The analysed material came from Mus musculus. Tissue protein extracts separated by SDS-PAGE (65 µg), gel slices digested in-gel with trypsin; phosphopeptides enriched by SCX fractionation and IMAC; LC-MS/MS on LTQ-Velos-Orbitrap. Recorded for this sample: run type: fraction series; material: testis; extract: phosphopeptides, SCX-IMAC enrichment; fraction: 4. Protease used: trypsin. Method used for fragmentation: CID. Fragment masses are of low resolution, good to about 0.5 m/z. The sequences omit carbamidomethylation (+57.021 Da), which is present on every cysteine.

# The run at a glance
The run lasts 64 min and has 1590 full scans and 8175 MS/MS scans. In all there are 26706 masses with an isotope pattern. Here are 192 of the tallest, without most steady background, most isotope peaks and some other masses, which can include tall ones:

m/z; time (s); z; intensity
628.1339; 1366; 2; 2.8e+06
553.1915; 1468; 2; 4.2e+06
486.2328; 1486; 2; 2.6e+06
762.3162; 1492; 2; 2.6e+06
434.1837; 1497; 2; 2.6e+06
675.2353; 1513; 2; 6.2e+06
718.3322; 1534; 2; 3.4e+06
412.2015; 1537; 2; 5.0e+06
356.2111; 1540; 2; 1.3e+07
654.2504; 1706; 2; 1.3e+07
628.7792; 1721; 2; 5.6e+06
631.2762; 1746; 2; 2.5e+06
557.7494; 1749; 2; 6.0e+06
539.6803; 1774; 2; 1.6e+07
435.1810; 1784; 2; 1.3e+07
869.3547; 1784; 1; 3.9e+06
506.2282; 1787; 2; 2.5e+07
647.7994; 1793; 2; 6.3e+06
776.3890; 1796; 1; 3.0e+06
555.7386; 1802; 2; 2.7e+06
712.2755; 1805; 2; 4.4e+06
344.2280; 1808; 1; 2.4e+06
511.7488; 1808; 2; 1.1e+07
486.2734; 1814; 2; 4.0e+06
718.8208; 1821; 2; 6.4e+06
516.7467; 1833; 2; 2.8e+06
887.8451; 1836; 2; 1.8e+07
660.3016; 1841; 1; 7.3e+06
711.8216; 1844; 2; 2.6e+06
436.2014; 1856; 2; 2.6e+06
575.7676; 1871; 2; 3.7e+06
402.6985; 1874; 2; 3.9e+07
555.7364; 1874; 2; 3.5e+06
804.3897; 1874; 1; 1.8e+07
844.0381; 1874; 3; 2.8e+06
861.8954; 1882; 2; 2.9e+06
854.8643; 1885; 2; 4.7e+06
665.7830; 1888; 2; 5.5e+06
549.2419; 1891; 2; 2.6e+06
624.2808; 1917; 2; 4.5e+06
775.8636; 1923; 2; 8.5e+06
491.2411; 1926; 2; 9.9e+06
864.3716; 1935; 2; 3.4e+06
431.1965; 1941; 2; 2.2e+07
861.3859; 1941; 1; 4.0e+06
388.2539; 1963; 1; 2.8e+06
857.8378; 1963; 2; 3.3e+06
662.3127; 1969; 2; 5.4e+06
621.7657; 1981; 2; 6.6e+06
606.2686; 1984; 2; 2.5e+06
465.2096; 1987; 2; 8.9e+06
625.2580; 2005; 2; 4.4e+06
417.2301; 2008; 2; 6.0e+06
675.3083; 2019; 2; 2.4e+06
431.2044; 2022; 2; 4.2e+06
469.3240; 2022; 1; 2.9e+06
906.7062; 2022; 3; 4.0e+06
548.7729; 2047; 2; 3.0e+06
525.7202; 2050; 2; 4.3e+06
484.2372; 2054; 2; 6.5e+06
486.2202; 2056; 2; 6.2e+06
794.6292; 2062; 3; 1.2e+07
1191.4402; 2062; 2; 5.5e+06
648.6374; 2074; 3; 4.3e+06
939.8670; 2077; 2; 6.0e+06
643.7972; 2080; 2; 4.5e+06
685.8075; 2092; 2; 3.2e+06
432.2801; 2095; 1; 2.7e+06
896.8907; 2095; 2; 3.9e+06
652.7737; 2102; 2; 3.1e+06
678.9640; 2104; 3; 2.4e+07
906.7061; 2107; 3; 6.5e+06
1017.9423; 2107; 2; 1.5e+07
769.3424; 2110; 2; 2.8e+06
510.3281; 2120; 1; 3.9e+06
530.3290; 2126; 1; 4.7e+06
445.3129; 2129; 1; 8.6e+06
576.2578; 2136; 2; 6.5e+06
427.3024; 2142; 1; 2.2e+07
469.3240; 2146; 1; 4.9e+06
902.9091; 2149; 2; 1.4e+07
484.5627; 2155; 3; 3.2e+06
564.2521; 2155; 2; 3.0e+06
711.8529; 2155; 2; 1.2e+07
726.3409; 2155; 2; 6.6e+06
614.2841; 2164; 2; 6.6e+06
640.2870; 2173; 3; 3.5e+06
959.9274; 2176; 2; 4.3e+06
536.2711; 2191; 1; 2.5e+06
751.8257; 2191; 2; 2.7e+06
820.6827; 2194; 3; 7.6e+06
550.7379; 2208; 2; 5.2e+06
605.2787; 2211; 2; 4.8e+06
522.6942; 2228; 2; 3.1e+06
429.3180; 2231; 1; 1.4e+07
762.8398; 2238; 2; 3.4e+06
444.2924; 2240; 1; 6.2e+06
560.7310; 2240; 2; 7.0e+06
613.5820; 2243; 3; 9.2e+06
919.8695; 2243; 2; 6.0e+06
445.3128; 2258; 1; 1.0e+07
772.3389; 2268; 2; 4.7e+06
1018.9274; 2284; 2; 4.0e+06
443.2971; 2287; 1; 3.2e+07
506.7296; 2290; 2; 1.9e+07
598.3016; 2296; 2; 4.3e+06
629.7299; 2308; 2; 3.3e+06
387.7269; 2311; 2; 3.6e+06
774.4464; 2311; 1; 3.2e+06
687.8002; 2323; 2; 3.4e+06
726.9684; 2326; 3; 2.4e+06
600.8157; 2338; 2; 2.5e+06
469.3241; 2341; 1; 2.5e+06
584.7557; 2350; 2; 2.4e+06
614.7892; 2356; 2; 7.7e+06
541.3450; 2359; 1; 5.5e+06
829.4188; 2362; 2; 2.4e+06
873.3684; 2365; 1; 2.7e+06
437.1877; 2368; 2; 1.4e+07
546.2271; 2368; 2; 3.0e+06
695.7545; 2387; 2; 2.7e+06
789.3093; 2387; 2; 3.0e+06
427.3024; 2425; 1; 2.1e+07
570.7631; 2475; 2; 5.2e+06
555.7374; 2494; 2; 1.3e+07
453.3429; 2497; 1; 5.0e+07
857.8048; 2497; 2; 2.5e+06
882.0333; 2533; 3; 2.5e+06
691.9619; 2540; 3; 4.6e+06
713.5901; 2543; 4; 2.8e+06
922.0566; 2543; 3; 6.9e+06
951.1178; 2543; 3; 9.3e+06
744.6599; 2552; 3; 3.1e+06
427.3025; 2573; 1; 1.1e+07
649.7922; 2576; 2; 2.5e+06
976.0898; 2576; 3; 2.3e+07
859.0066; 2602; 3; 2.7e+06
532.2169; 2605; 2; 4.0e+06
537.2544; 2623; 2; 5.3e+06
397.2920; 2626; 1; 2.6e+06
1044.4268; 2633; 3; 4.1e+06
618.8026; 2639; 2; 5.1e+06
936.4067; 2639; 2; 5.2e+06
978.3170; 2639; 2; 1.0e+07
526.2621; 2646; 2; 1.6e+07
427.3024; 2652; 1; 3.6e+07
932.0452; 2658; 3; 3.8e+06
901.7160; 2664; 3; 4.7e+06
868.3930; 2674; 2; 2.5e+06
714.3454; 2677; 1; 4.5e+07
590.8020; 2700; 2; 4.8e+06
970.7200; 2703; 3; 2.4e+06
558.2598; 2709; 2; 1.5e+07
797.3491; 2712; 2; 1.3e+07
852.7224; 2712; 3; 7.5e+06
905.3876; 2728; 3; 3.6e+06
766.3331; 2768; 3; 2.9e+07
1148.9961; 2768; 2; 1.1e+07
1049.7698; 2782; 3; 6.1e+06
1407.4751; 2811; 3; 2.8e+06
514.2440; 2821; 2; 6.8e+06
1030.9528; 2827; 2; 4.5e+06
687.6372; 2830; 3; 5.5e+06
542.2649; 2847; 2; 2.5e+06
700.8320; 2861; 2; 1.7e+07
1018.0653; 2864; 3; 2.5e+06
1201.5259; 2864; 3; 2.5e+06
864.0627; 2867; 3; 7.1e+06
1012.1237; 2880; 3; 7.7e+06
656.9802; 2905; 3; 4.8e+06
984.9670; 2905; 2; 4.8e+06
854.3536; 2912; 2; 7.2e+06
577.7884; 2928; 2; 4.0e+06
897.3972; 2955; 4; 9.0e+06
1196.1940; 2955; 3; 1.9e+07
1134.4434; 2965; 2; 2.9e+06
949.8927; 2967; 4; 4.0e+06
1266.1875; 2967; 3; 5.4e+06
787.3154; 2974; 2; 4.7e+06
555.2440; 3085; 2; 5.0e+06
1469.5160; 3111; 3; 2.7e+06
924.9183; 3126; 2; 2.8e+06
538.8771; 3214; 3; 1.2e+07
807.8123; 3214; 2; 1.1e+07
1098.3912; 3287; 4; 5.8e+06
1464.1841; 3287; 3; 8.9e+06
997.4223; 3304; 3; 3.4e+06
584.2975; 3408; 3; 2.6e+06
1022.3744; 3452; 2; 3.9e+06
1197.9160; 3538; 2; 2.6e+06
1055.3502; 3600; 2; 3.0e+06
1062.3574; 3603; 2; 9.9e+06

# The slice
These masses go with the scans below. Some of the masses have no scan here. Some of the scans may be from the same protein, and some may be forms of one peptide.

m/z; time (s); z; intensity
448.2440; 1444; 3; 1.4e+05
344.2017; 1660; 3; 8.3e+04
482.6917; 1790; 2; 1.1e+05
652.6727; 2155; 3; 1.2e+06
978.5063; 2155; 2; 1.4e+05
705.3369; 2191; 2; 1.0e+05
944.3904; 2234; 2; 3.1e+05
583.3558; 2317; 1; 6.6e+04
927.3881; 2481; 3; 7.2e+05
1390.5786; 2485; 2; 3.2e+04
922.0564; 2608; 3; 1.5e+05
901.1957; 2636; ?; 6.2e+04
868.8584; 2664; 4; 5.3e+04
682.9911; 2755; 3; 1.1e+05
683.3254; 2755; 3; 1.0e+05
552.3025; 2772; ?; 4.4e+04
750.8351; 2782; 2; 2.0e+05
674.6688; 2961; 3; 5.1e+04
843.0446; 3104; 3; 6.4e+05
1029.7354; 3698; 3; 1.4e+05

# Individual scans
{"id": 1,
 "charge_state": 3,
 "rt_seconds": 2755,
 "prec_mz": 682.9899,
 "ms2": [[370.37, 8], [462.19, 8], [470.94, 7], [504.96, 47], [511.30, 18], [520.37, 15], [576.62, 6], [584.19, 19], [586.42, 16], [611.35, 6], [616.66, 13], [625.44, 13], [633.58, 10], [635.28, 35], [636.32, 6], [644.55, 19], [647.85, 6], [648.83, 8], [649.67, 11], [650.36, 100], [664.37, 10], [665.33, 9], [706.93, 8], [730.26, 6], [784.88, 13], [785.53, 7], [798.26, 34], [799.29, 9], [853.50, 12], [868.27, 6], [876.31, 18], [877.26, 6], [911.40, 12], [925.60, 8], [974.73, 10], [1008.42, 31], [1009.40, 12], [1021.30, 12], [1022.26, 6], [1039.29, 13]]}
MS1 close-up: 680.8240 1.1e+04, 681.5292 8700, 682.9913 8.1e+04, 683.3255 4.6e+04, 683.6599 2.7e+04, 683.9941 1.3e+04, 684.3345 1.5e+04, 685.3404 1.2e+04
Annotated peaks:
635.28	y5
798.26	y6 +Y
911.40	y7 +I
1008.42	y8 +P
504.96	y8^2+
586.42	y9^2+ +Y
784.88	y13^2+
868.27	y14^2+ +S[Phospho]
974.73	y16^2+ +PD
876.31	b8
1039.29	b9 +Y
520.37	b9^2+
625.44	b11^2+ +PI
730.26	b7-H2O
511.30	b9-H2O^2+
853.50	b15-H3PO4^2+
925.60	y16-H3PO4^2+ or y15^2+
636.32	y5 M+1
799.29	y6 M+1
877.26	b8 M+1
1009.40	y8 M+1
What it could be:
#1 VPDS[Phospho]PATKYPIYPLT[Phospho]PK (0.95)
From: DNA polymerase zeta catalytic subunit (Rev3l, Q61493)

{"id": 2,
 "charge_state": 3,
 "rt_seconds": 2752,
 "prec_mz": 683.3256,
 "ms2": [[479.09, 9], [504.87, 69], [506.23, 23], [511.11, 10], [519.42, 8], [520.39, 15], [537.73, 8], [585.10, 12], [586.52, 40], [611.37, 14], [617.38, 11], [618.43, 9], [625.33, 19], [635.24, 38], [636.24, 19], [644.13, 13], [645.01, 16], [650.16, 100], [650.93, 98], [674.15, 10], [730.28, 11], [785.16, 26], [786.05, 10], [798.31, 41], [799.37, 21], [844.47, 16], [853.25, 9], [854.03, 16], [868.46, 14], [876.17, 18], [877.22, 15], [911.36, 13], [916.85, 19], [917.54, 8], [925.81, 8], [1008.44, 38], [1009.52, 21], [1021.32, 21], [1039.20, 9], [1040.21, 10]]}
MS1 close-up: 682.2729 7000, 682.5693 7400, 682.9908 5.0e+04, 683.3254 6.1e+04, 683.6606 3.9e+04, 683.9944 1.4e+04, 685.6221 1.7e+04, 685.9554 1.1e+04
Annotated peaks:
635.24	y5
798.31	y6 +Y
911.36	y7 +I
1008.44	y8 +P
504.87	y8^2+
586.52	y9^2+ +Y
785.16	y13^2+
868.46	y14^2+ +S[Phospho]
925.81	y15^2+ +D
479.09	b4
520.39	b9^2+
625.33	b11^2+ +PI
511.11	b9-H2O^2+
853.25	b15-H3PO4^2+
636.24	y5 M+1
799.37	y6 M+1
1009.52	y8 M+1
What it could be:
#1 VPDS[Phospho]PATKYPIYPLT[Phospho]PK via the M+1 peak (0.90)
#2 VPDS[Phospho]PATKYPIY[Phospho]PLTPK via the M+1 peak (0.05)
From: DNA polymerase zeta catalytic subunit (Rev3l, Q61493)

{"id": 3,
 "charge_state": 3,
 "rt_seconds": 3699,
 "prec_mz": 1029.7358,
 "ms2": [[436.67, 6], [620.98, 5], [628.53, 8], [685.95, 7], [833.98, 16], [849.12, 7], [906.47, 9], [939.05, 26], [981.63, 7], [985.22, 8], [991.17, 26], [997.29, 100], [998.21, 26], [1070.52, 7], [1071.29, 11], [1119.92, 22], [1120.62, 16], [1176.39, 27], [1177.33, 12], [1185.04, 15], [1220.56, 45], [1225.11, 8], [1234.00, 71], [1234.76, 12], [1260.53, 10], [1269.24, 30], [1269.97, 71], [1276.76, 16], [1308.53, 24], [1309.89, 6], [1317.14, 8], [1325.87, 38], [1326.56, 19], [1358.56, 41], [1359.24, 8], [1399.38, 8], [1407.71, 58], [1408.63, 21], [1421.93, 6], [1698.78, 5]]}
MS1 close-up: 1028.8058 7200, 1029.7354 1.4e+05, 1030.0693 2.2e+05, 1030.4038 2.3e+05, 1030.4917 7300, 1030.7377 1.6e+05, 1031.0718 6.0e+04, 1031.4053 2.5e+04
Annotated peaks:
833.98	y14^2+
1119.92	y18^2+
1176.39	y19^2+ +I
1234.00	y20^2+ +D
1269.24	y21^2+ +A
1325.87	y22^2+ +I
1407.71	y23^2+ +Y
939.05	y23^3+
1120.62	b18^2+
1185.04	y20-H3PO4^2+
1225.11	y20-H2O^2+
1220.56	y21-H3PO4^2+
1260.53	y21-H2O^2+
1317.14	y22-H2O^2+
1358.56	y23-H3PO4^2+
1421.93	b24-H3PO4^2+
1071.29	y18-H3PO4^2+ or b18-H3PO4^2+
997.29	precursor-H3PO4^3+
What it could be:
#1 SWYIADIFT[Phospho]DESEDEKDDCVAGS[Phospho]FK (0.40)
#2 SWYIADIFT[Phospho]DES[Phospho]EDEKDDCVAGSFK (0.30)
#3 SWYIADIFTDES[Phospho]EDEKDDCVAGS[Phospho]FK (0.20)
From: Ankyrin repeat domain-containing protein 11 (Ankrd11, E9Q4F7)

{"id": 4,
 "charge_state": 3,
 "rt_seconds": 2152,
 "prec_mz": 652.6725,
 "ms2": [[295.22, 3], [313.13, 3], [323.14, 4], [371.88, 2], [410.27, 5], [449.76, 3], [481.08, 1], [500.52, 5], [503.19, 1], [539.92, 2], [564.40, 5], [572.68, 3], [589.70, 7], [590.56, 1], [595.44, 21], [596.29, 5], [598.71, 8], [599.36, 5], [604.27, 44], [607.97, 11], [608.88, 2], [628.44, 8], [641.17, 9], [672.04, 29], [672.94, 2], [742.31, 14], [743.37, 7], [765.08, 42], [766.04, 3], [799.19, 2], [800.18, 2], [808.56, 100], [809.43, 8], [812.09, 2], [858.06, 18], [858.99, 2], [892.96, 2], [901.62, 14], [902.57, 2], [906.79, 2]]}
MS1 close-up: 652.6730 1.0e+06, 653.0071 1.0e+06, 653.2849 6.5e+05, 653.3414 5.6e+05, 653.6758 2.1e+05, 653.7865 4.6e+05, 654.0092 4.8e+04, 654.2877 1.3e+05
Annotated peaks:
742.31	y8
449.76	y9^2+ +R
500.52	y10^2+ +T
564.40	y11^2+ +Q
628.44	y12^2+ +Q
672.04	y13^2+ +S
765.08	y14^2+ +W
808.56	y15^2+ +S
858.06	y16^2+ +V
901.62	y17^2+ +S
607.97	b11^2+
595.44	y17-H2O^3+
410.27	b5-H2O
598.71	b11-H2O^2+
743.37	y8 M+1
What it could be:
#1 GPSVSWSQQTRPAAAVTGR (0.99)
From: Centrosomal protein CCDC61 (Ccdc61, Q3UJV1)

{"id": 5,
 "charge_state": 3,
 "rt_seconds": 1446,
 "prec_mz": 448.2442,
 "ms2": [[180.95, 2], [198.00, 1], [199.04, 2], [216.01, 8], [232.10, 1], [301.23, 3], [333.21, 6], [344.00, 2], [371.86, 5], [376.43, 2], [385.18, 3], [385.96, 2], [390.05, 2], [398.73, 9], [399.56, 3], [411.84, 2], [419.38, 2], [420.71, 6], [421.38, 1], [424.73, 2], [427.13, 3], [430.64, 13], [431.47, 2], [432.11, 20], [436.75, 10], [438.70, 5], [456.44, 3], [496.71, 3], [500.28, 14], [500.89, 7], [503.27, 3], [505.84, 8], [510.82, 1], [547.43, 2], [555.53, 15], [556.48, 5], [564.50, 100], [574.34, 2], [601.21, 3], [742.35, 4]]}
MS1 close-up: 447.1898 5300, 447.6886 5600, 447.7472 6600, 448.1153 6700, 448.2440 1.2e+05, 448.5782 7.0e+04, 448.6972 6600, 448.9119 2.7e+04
Relative to scan 4, this peptide measures about 613.28 Da lighter. Shared peaks include scan 4's y8, y10^2+ and y11^2+. Shifted by that mass, divided by the ion's charge: scan 4's b11^2+ to 301.23 (b5^2+ here).
Annotated peaks:
333.21	y3 +TGR
432.11	y4 +V
503.27	y5 +A
742.35	y8 +PAA
371.86	y8^2+
500.28	y10^2+ +TR
564.50	y11^2+ +Q
216.01	b2 +SQ
601.21	b5 +QTR
301.23	b5^2+
385.18	b7^2+ +PA
420.71	b8^2+ +A
505.84	b10^2+ +AV
427.13	b4-H2O
496.71	b10-H2O^2+
What it could be:
#1 SQQTRPAAAVTGR (0.99)
From: Centrosomal protein CCDC61 (Ccdc61, Q3UJV1)

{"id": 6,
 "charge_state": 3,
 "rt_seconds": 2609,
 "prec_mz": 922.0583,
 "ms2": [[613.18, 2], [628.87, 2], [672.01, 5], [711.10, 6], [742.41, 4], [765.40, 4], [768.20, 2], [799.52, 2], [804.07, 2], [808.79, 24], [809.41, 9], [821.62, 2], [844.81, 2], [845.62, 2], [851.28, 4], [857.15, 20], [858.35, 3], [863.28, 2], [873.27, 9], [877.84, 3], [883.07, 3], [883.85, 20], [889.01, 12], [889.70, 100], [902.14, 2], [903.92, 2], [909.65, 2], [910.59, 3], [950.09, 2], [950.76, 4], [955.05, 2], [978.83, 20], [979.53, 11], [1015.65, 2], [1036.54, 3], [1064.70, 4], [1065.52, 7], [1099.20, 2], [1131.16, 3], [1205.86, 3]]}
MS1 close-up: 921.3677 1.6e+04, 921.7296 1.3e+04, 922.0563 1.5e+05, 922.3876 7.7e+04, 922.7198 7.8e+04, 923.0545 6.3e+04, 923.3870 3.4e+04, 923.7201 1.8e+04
Relative to scan 4, the neutral mass is about 808.16 Da heavier. Shared peaks include scan 4's y8, y13^2+ and y15^2+.
Annotated peaks:
742.41	y8
672.01	y13^2+
808.79	y15^2+ +SW
978.83	y19^2+
1064.70	y21^2+ +GD
809.41	b8
799.52	y15-H2O^2+
1099.20	y22-H3PO4^2+
711.10	b8-H3PO4
768.20	b9-H3PO4
889.70	precursor-H3PO4^3+
What it could be:
#1 MGS[Phospho]GGS[Phospho]GDGPSVSWSQQTRPAAAVTGR (0.90)
From: Centrosomal protein CCDC61 (Ccdc61, Q3UJV1)

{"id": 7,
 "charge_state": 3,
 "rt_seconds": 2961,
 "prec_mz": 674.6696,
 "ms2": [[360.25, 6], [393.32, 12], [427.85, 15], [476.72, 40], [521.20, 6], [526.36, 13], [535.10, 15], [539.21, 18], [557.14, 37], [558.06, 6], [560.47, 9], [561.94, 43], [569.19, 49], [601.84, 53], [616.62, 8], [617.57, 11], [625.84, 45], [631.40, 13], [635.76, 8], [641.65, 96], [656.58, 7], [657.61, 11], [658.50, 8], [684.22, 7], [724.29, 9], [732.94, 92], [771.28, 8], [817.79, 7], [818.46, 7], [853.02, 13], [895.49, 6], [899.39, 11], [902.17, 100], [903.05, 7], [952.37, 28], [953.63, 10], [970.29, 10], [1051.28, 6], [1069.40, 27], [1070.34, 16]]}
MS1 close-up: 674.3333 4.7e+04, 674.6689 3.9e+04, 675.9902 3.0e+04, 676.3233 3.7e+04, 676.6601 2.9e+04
Annotated peaks:
360.25	y3 +QGR
393.32	y7^2+
952.37	y8 +S[Phospho]
1051.28	y9 +V
561.94	y10^2+ +A
625.84	y11^2+ +Q
732.94	y13^2+ +TL
817.79	y15^2+ +GL
902.17	y17^2+ +PA
557.14	b6
771.28	b8 +TL
899.39	b9 +Q
970.29	b10 +A
1069.40	b11 +V
535.10	b11^2+
895.49	b17^2+
427.85	y8-H3PO4^2+
616.62	y11-H2O^2+
684.22	y13-H3PO4^2+
853.02	y17-H3PO4^2+
539.21	b6-H2O
476.72	y8^2+ or b10-H2O^2+
526.36	y9^2+ or b11-H2O^2+
724.29	y13-NH3^2+ or y13-H2O^2+
641.65	precursor-H3PO4^3+
558.06	b6 M+1
1070.34	b11 M+1
What it could be:
#1 SMPAGLTLQAVS[Phospho]PQSLQGR via the M+1 peak (0.95)
From: Pleckstrin homology domain containing, family A member 5 (Plekha5, E9Q6H8)

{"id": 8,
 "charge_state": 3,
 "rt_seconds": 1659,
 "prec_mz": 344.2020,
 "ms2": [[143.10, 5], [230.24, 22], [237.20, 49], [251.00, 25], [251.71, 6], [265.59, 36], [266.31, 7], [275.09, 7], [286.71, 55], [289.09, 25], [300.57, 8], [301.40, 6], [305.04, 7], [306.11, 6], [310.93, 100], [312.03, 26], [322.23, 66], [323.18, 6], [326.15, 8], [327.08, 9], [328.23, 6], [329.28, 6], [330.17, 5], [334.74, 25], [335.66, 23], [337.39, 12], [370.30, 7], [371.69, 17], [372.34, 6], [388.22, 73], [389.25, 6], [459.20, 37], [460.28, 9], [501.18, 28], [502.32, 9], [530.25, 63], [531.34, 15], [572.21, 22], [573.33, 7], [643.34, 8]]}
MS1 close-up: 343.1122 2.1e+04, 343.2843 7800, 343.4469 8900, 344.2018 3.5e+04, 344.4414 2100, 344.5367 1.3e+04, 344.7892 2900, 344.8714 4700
Annotated peaks:
289.09	y2 +NR
388.22	y3 +V
459.20	y4 +A
230.24	y4^2+
530.25	y5 +A
265.59	y5^2+
275.09	b2 +HH
501.18	b4 +LL
251.00	b4^2+
572.21	b5 +A
286.71	b5^2+
371.69	b7^2+ +AV
322.23	y6^2+ or b6^2+
643.34	y6 or b6
389.25	y3 M+1
460.28	y4 M+1
502.32	b4 M+1
531.34	y5 M+1
573.33	b5 M+1
What it could be:
#1 HHLLAAVNR (0.99)
From: Tetratricopeptide repeat protein 9C (Ttc9c, Q810A3)

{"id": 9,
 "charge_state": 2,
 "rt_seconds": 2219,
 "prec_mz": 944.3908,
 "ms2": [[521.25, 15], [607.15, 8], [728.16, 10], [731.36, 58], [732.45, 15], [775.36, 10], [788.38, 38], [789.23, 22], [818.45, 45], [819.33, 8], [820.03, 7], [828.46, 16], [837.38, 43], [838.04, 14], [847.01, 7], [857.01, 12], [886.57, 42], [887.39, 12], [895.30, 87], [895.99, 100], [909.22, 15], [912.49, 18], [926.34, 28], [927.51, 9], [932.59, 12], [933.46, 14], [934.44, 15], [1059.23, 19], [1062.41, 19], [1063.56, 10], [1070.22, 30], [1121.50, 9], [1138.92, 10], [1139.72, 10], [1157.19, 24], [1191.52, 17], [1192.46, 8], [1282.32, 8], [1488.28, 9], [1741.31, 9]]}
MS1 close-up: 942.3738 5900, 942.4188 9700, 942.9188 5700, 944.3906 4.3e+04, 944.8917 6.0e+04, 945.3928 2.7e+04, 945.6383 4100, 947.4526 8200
Annotated peaks:
521.25	y5
731.36	y7 +PL
818.45	y8 +S
933.46	y9 +D
1062.41	y10 +E
1191.52	y11 +E
837.38	y15^2+
1070.22	b9
788.38	y15-H3PO4^2+
828.46	y15-H2O^2+
728.16	b7-H3PO4
895.30	precursor-H3PO4^2+
732.45	y7 M+1
819.33	y8 M+1
1063.56	y10 M+1
1192.46	y11 M+1
What it could be:
#1 TIADS[Phospho]EEEDSPLSDTAK (0.98)
From: HAUS augmin-like complex, subunit 6 (Haus6, Q6NV99)

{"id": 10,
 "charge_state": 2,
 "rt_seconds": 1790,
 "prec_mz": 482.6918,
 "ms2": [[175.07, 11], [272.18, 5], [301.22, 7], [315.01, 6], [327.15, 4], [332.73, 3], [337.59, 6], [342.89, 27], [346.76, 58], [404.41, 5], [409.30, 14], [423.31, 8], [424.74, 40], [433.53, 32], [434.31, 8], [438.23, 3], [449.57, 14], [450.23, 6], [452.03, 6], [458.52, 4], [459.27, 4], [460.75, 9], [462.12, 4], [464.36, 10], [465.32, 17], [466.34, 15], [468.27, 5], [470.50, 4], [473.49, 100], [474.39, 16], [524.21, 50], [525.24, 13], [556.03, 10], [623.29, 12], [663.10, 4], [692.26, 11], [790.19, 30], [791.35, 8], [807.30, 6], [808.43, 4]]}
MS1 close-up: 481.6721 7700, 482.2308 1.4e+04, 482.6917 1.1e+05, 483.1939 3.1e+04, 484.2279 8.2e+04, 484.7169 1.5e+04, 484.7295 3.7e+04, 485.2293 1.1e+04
Annotated peaks:
409.30	y3 +SFR
524.21	y4 +D
623.29	y5 +V
556.03	b5
346.76	y6-H3PO4^2+
175.07	b2 or y1
692.26	b7-H3PO4 or y6-H3PO4
790.19	y6 or b7
433.53	precursor-H3PO4^2+
473.49	precursor-H2O^2+
525.24	y4 M+1
What it could be:
#1 SSS[Phospho]VDSFR (0.75)
#2 S[Phospho]SSVDSFR (0.10)
#3 SS[Phospho]SVDSFR (0.10)
From: Centrosomal protein CCDC61 (Ccdc61, Q3UJV1)

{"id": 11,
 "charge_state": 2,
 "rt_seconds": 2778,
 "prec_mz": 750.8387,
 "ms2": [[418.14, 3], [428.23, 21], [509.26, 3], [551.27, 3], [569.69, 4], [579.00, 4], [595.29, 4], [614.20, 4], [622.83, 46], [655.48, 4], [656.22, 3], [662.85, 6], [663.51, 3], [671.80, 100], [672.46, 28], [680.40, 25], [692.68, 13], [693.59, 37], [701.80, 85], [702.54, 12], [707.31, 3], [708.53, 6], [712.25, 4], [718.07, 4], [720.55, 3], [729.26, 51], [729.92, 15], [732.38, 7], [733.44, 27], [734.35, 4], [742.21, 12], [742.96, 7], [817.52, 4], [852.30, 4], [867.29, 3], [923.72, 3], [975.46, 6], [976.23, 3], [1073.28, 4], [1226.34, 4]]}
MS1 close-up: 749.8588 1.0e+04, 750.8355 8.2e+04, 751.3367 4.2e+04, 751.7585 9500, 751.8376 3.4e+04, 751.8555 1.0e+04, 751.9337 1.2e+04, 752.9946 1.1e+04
Annotated peaks: nothing assigned
What it could be: none found

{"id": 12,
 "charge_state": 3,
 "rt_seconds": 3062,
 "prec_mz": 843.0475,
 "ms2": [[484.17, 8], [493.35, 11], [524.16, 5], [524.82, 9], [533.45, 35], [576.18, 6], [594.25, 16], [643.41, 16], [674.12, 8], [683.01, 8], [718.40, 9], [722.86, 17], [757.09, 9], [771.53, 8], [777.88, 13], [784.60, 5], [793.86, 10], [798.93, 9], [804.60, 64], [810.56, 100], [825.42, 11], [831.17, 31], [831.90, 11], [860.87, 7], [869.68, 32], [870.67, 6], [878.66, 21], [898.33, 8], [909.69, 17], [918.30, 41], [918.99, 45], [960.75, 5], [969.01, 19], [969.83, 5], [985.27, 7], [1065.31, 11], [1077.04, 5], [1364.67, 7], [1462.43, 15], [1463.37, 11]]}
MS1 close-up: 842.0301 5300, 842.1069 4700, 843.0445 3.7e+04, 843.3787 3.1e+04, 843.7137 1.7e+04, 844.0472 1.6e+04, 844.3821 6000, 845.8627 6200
Annotated peaks:
643.41	y6
1065.31	y10
533.45	y10^2+
757.09	y14^2+
869.68	y16^2+ +PE
918.30	y17^2+ +P
969.01	y18^2+ +T
1462.43	b12
484.17	y10-H3PO4^2+
860.87	y16-H2O^2+
1077.04	y20-H3PO4^2+
718.40	y20-H3PO4^3+
594.25	b5-H3PO4
674.12	b5-H2O
1364.67	b12-H3PO4
683.01	b12-H3PO4^2+
722.86	b12-H2O^2+
810.56	precursor-H3PO4^3+
1463.37	b12 M+1
What it could be:
#1 YLS[Phospho]FTPPEKDGFPSGT[Phospho]PALNTK (0.50)
#2 YLS[Phospho]FTPPEKDGFPS[Phospho]GTPALNTK (0.30)
From: Serine/threonine-protein kinase PAK 2 (Pak2, Q8CIN4), if the peptide is right

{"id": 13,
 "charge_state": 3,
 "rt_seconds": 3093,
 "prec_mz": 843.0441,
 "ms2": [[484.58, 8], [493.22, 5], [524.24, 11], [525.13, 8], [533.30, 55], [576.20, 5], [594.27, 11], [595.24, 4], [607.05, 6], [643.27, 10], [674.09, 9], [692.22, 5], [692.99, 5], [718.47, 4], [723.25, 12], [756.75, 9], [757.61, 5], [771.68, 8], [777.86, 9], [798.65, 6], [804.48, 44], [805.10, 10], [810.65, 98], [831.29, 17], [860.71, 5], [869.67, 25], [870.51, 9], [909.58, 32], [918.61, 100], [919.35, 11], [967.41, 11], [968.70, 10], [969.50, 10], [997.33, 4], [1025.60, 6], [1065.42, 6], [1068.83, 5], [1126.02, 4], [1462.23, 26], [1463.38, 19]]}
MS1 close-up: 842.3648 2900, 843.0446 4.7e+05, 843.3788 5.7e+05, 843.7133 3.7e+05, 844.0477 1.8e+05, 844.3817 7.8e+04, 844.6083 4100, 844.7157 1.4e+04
Annotated peaks:
643.27	y6
1065.42	y10
533.30	y10^2+
756.75	y14^2+
918.61	y17^2+ +PPE
1126.02	y20^2+ +S[Phospho]FT
692.22	b5
967.41	y10-H3PO4
909.58	y17-H2O^2+
718.47	y20-H3PO4^3+
493.22	b4-H3PO4
594.27	b5-H3PO4
674.09	b5-H2O
997.33	b8-H2O
723.25	b12-NH3^2+ or b12-H2O^2+
869.67	y16^2+ or y17-H3PO4^2+
968.70	y18^2+ or y9
810.65	precursor-H3PO4^3+
595.24	b5-H3PO4 M+1
What it could be:
#1 YLS[Phospho]FTPPEKDGFPSGT[Phospho]PALNTK (0.30)
#2 YLS[Phospho]FTPPEKDGFPSGTPALNT[Phospho]K (0.20)
#3 YLSFT[Phospho]PPEKDGFPSGT[Phospho]PALNTK (0.10)
#4 YLSFT[Phospho]PPEKDGFPSGTPALNT[Phospho]K (0.10)
From: Serine/threonine-protein kinase PAK 2 (Pak2, Q8CIN4), if the peptide is right

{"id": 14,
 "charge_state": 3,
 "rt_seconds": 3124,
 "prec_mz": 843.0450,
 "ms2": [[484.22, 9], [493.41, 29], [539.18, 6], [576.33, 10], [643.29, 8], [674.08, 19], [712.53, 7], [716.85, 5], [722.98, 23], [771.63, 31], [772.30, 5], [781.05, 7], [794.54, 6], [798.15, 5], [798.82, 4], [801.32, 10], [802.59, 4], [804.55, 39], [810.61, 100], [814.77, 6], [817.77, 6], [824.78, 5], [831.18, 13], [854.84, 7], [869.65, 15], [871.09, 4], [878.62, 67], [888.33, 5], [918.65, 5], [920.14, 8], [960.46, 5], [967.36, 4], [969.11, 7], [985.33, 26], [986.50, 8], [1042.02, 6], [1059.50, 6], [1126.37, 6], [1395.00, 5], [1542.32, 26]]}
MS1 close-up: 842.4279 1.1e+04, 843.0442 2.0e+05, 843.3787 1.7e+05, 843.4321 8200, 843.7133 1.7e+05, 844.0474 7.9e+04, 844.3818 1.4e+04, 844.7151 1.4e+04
Annotated peaks:
643.29	y6
801.32	y8 +GT
888.33	y9 +S
985.33	y10 +P
493.41	y10^2+
716.85	y14^2+
878.62	y17^2+ +PPE
969.11	y18^2+ +T[Phospho]
1542.32	b12
967.36	y10-H2O
920.14	y18-H3PO4^2+
674.08	b5-H3PO4
722.98	b12-H3PO4^2+
814.77	b14-H3PO4^2+
854.84	b14-H2O^2+
771.63	b12^2+ or b13-H3PO4^2+
869.65	y17-H2O^2+ or y17-NH3^2+
810.61	precursor-H3PO4^3+
986.50	y10 M+1
What it could be:
#1 YLS[Phospho]FT[Phospho]PPEKDGFPSGTPALNTK (0.80)
#2 Y[Phospho]LSFT[Phospho]PPEKDGFPSGTPALNTK (0.20)
From: Serine/threonine-protein kinase PAK 2 (Pak2, Q8CIN4)

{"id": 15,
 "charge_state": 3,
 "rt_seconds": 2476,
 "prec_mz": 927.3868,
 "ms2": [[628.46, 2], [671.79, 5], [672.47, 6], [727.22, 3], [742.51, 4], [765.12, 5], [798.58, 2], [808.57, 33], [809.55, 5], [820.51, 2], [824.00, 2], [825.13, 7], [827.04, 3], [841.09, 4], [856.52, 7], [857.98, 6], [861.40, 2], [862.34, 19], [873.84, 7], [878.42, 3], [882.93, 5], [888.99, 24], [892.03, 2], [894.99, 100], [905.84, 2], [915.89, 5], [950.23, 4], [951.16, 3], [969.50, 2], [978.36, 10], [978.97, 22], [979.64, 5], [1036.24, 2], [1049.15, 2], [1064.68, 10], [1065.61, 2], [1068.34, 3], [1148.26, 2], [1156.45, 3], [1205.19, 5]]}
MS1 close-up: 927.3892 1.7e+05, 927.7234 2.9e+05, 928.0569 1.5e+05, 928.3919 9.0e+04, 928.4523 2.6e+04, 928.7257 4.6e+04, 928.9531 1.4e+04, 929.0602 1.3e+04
Against scan 6, the neutral mass is about 15.99 Da heavier. The peaks in common include that scan's y8, y15^2+, y19^2+ and y21^2+. Shifted by that mass: scan 6's b8 to 825.13.
Annotated peaks:
742.51	y8
765.12	y14^2+
808.57	y15^2+ +S
857.98	y16^2+ +V
950.23	y18^2+ +PS
978.36	y19^2+ +G
1036.24	y20^2+ +D
1064.68	y21^2+ +G
1205.19	y24^2+ +GGS[Phospho]
825.13	b8
727.22	b8-H3PO4
894.99	precursor-H3PO4^3+
What it could be:
#1 M[Oxidation]GS[Phospho]GGS[Phospho]GDGPSVSWSQQTRPAAAVTGR (0.98)
From: Centrosomal protein CCDC61 (Ccdc61, Q3UJV1)

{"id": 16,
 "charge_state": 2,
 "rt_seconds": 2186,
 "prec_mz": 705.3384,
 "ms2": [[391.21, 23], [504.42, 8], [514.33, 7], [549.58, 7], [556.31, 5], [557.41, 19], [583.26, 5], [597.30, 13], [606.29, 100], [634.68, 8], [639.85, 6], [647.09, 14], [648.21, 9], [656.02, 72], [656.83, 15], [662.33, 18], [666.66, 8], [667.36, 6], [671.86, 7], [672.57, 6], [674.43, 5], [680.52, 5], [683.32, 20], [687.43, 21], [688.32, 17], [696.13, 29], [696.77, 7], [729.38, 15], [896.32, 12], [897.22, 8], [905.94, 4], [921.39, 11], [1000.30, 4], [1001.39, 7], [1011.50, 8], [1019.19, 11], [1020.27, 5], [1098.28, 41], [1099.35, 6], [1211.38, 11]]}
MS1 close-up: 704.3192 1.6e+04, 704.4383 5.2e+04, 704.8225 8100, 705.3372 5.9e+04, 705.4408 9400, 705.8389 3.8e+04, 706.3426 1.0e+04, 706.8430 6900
Annotated peaks:
391.21	y3 +SER
504.42	y4 +L
729.38	y6 +PQ
896.32	y7 +S[Phospho]
1011.50	y8 +D
1098.28	y9 +S
1211.38	y10 +L
606.29	y10^2+
514.33	b5
1000.30	y9-H3PO4
557.41	y10-H3PO4^2+
597.30	y10-H2O^2+
583.26	b6-H3PO4
680.52	b7-H3PO4
921.39	b9-H3PO4
1001.39	b9-H2O
696.13	precursor-H2O^2+
897.22	y7 M+1
1099.35	y9 M+1
What it could be:
#1 VVLSDS[Phospho]PQLSER (0.99)
From: HAUS augmin-like complex, subunit 6 (Haus6, Q6NV99)

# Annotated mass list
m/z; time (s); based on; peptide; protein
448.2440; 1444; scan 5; SQQTRPAAAVTGR; Ccdc61
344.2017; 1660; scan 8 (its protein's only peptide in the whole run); HHLLAAVNR; Ttc9c (rests on one peptide)
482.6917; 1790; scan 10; SSS[Phospho]VDSFR (site uncertain); Ccdc61
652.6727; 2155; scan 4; GPSVSWSQQTRPAAAVTGR; Ccdc61
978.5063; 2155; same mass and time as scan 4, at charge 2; GPSVSWSQQTRPAAAVTGR; Ccdc61
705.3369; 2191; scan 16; VVLSDS[Phospho]PQLSER; Haus6
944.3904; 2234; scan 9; TIADS[Phospho]EEEDSPLSDTAK; Haus6
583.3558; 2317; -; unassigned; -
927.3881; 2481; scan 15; M[Oxidation]GS[Phospho]GGS[Phospho]GDGPSVSWSQQTRPAAAVTGR; Ccdc61
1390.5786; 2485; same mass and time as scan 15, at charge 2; M[Oxidation]GS[Phospho]GGS[Phospho]GDGPSVSWSQQTRPAAAVTGR; Ccdc61
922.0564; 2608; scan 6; MGS[Phospho]GGS[Phospho]GDGPSVSWSQQTRPAAAVTGR; Ccdc61
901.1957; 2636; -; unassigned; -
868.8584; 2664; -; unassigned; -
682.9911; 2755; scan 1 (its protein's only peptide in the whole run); VPDS[Phospho]PATKYPIYPLT[Phospho]PK; Rev3l (rests on one peptide)
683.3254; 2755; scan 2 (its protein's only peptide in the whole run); VPDS[Phospho]PATKYPIYPLT[Phospho]PK via the M+1 peak (site uncertain); Rev3l (rests on one peptide)
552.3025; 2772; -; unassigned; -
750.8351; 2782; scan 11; unassigned; -
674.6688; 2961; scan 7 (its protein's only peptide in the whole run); SMPAGLTLQAVS[Phospho]PQSLQGR via the M+1 peak; Plekha5 (rests on one peptide)
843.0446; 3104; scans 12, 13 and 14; YLS[Phospho]FT[Phospho]PPEKDGFPSGTPALNTK (site uncertain); Pak2
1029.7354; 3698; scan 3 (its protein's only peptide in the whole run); SWYIADIFT[Phospho]DESEDEKDDCVAGS[Phospho]FK (site uncertain); Ankrd11 (rests on one peptide)

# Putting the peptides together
- Scans 4, 5, 6, 10 and 15: 4 peptides of Centrosomal protein CCDC61 (Ccdc61, Q3UJV1). These scans cover residues 369-395 and 406-413 of its 511 residues.
- Scans 9 and 16: 2 peptides of HAUS augmin-like complex, subunit 6 (Haus6, Q6NV99). These scans cover residues 496-512 and 545-556 of its 933 residues.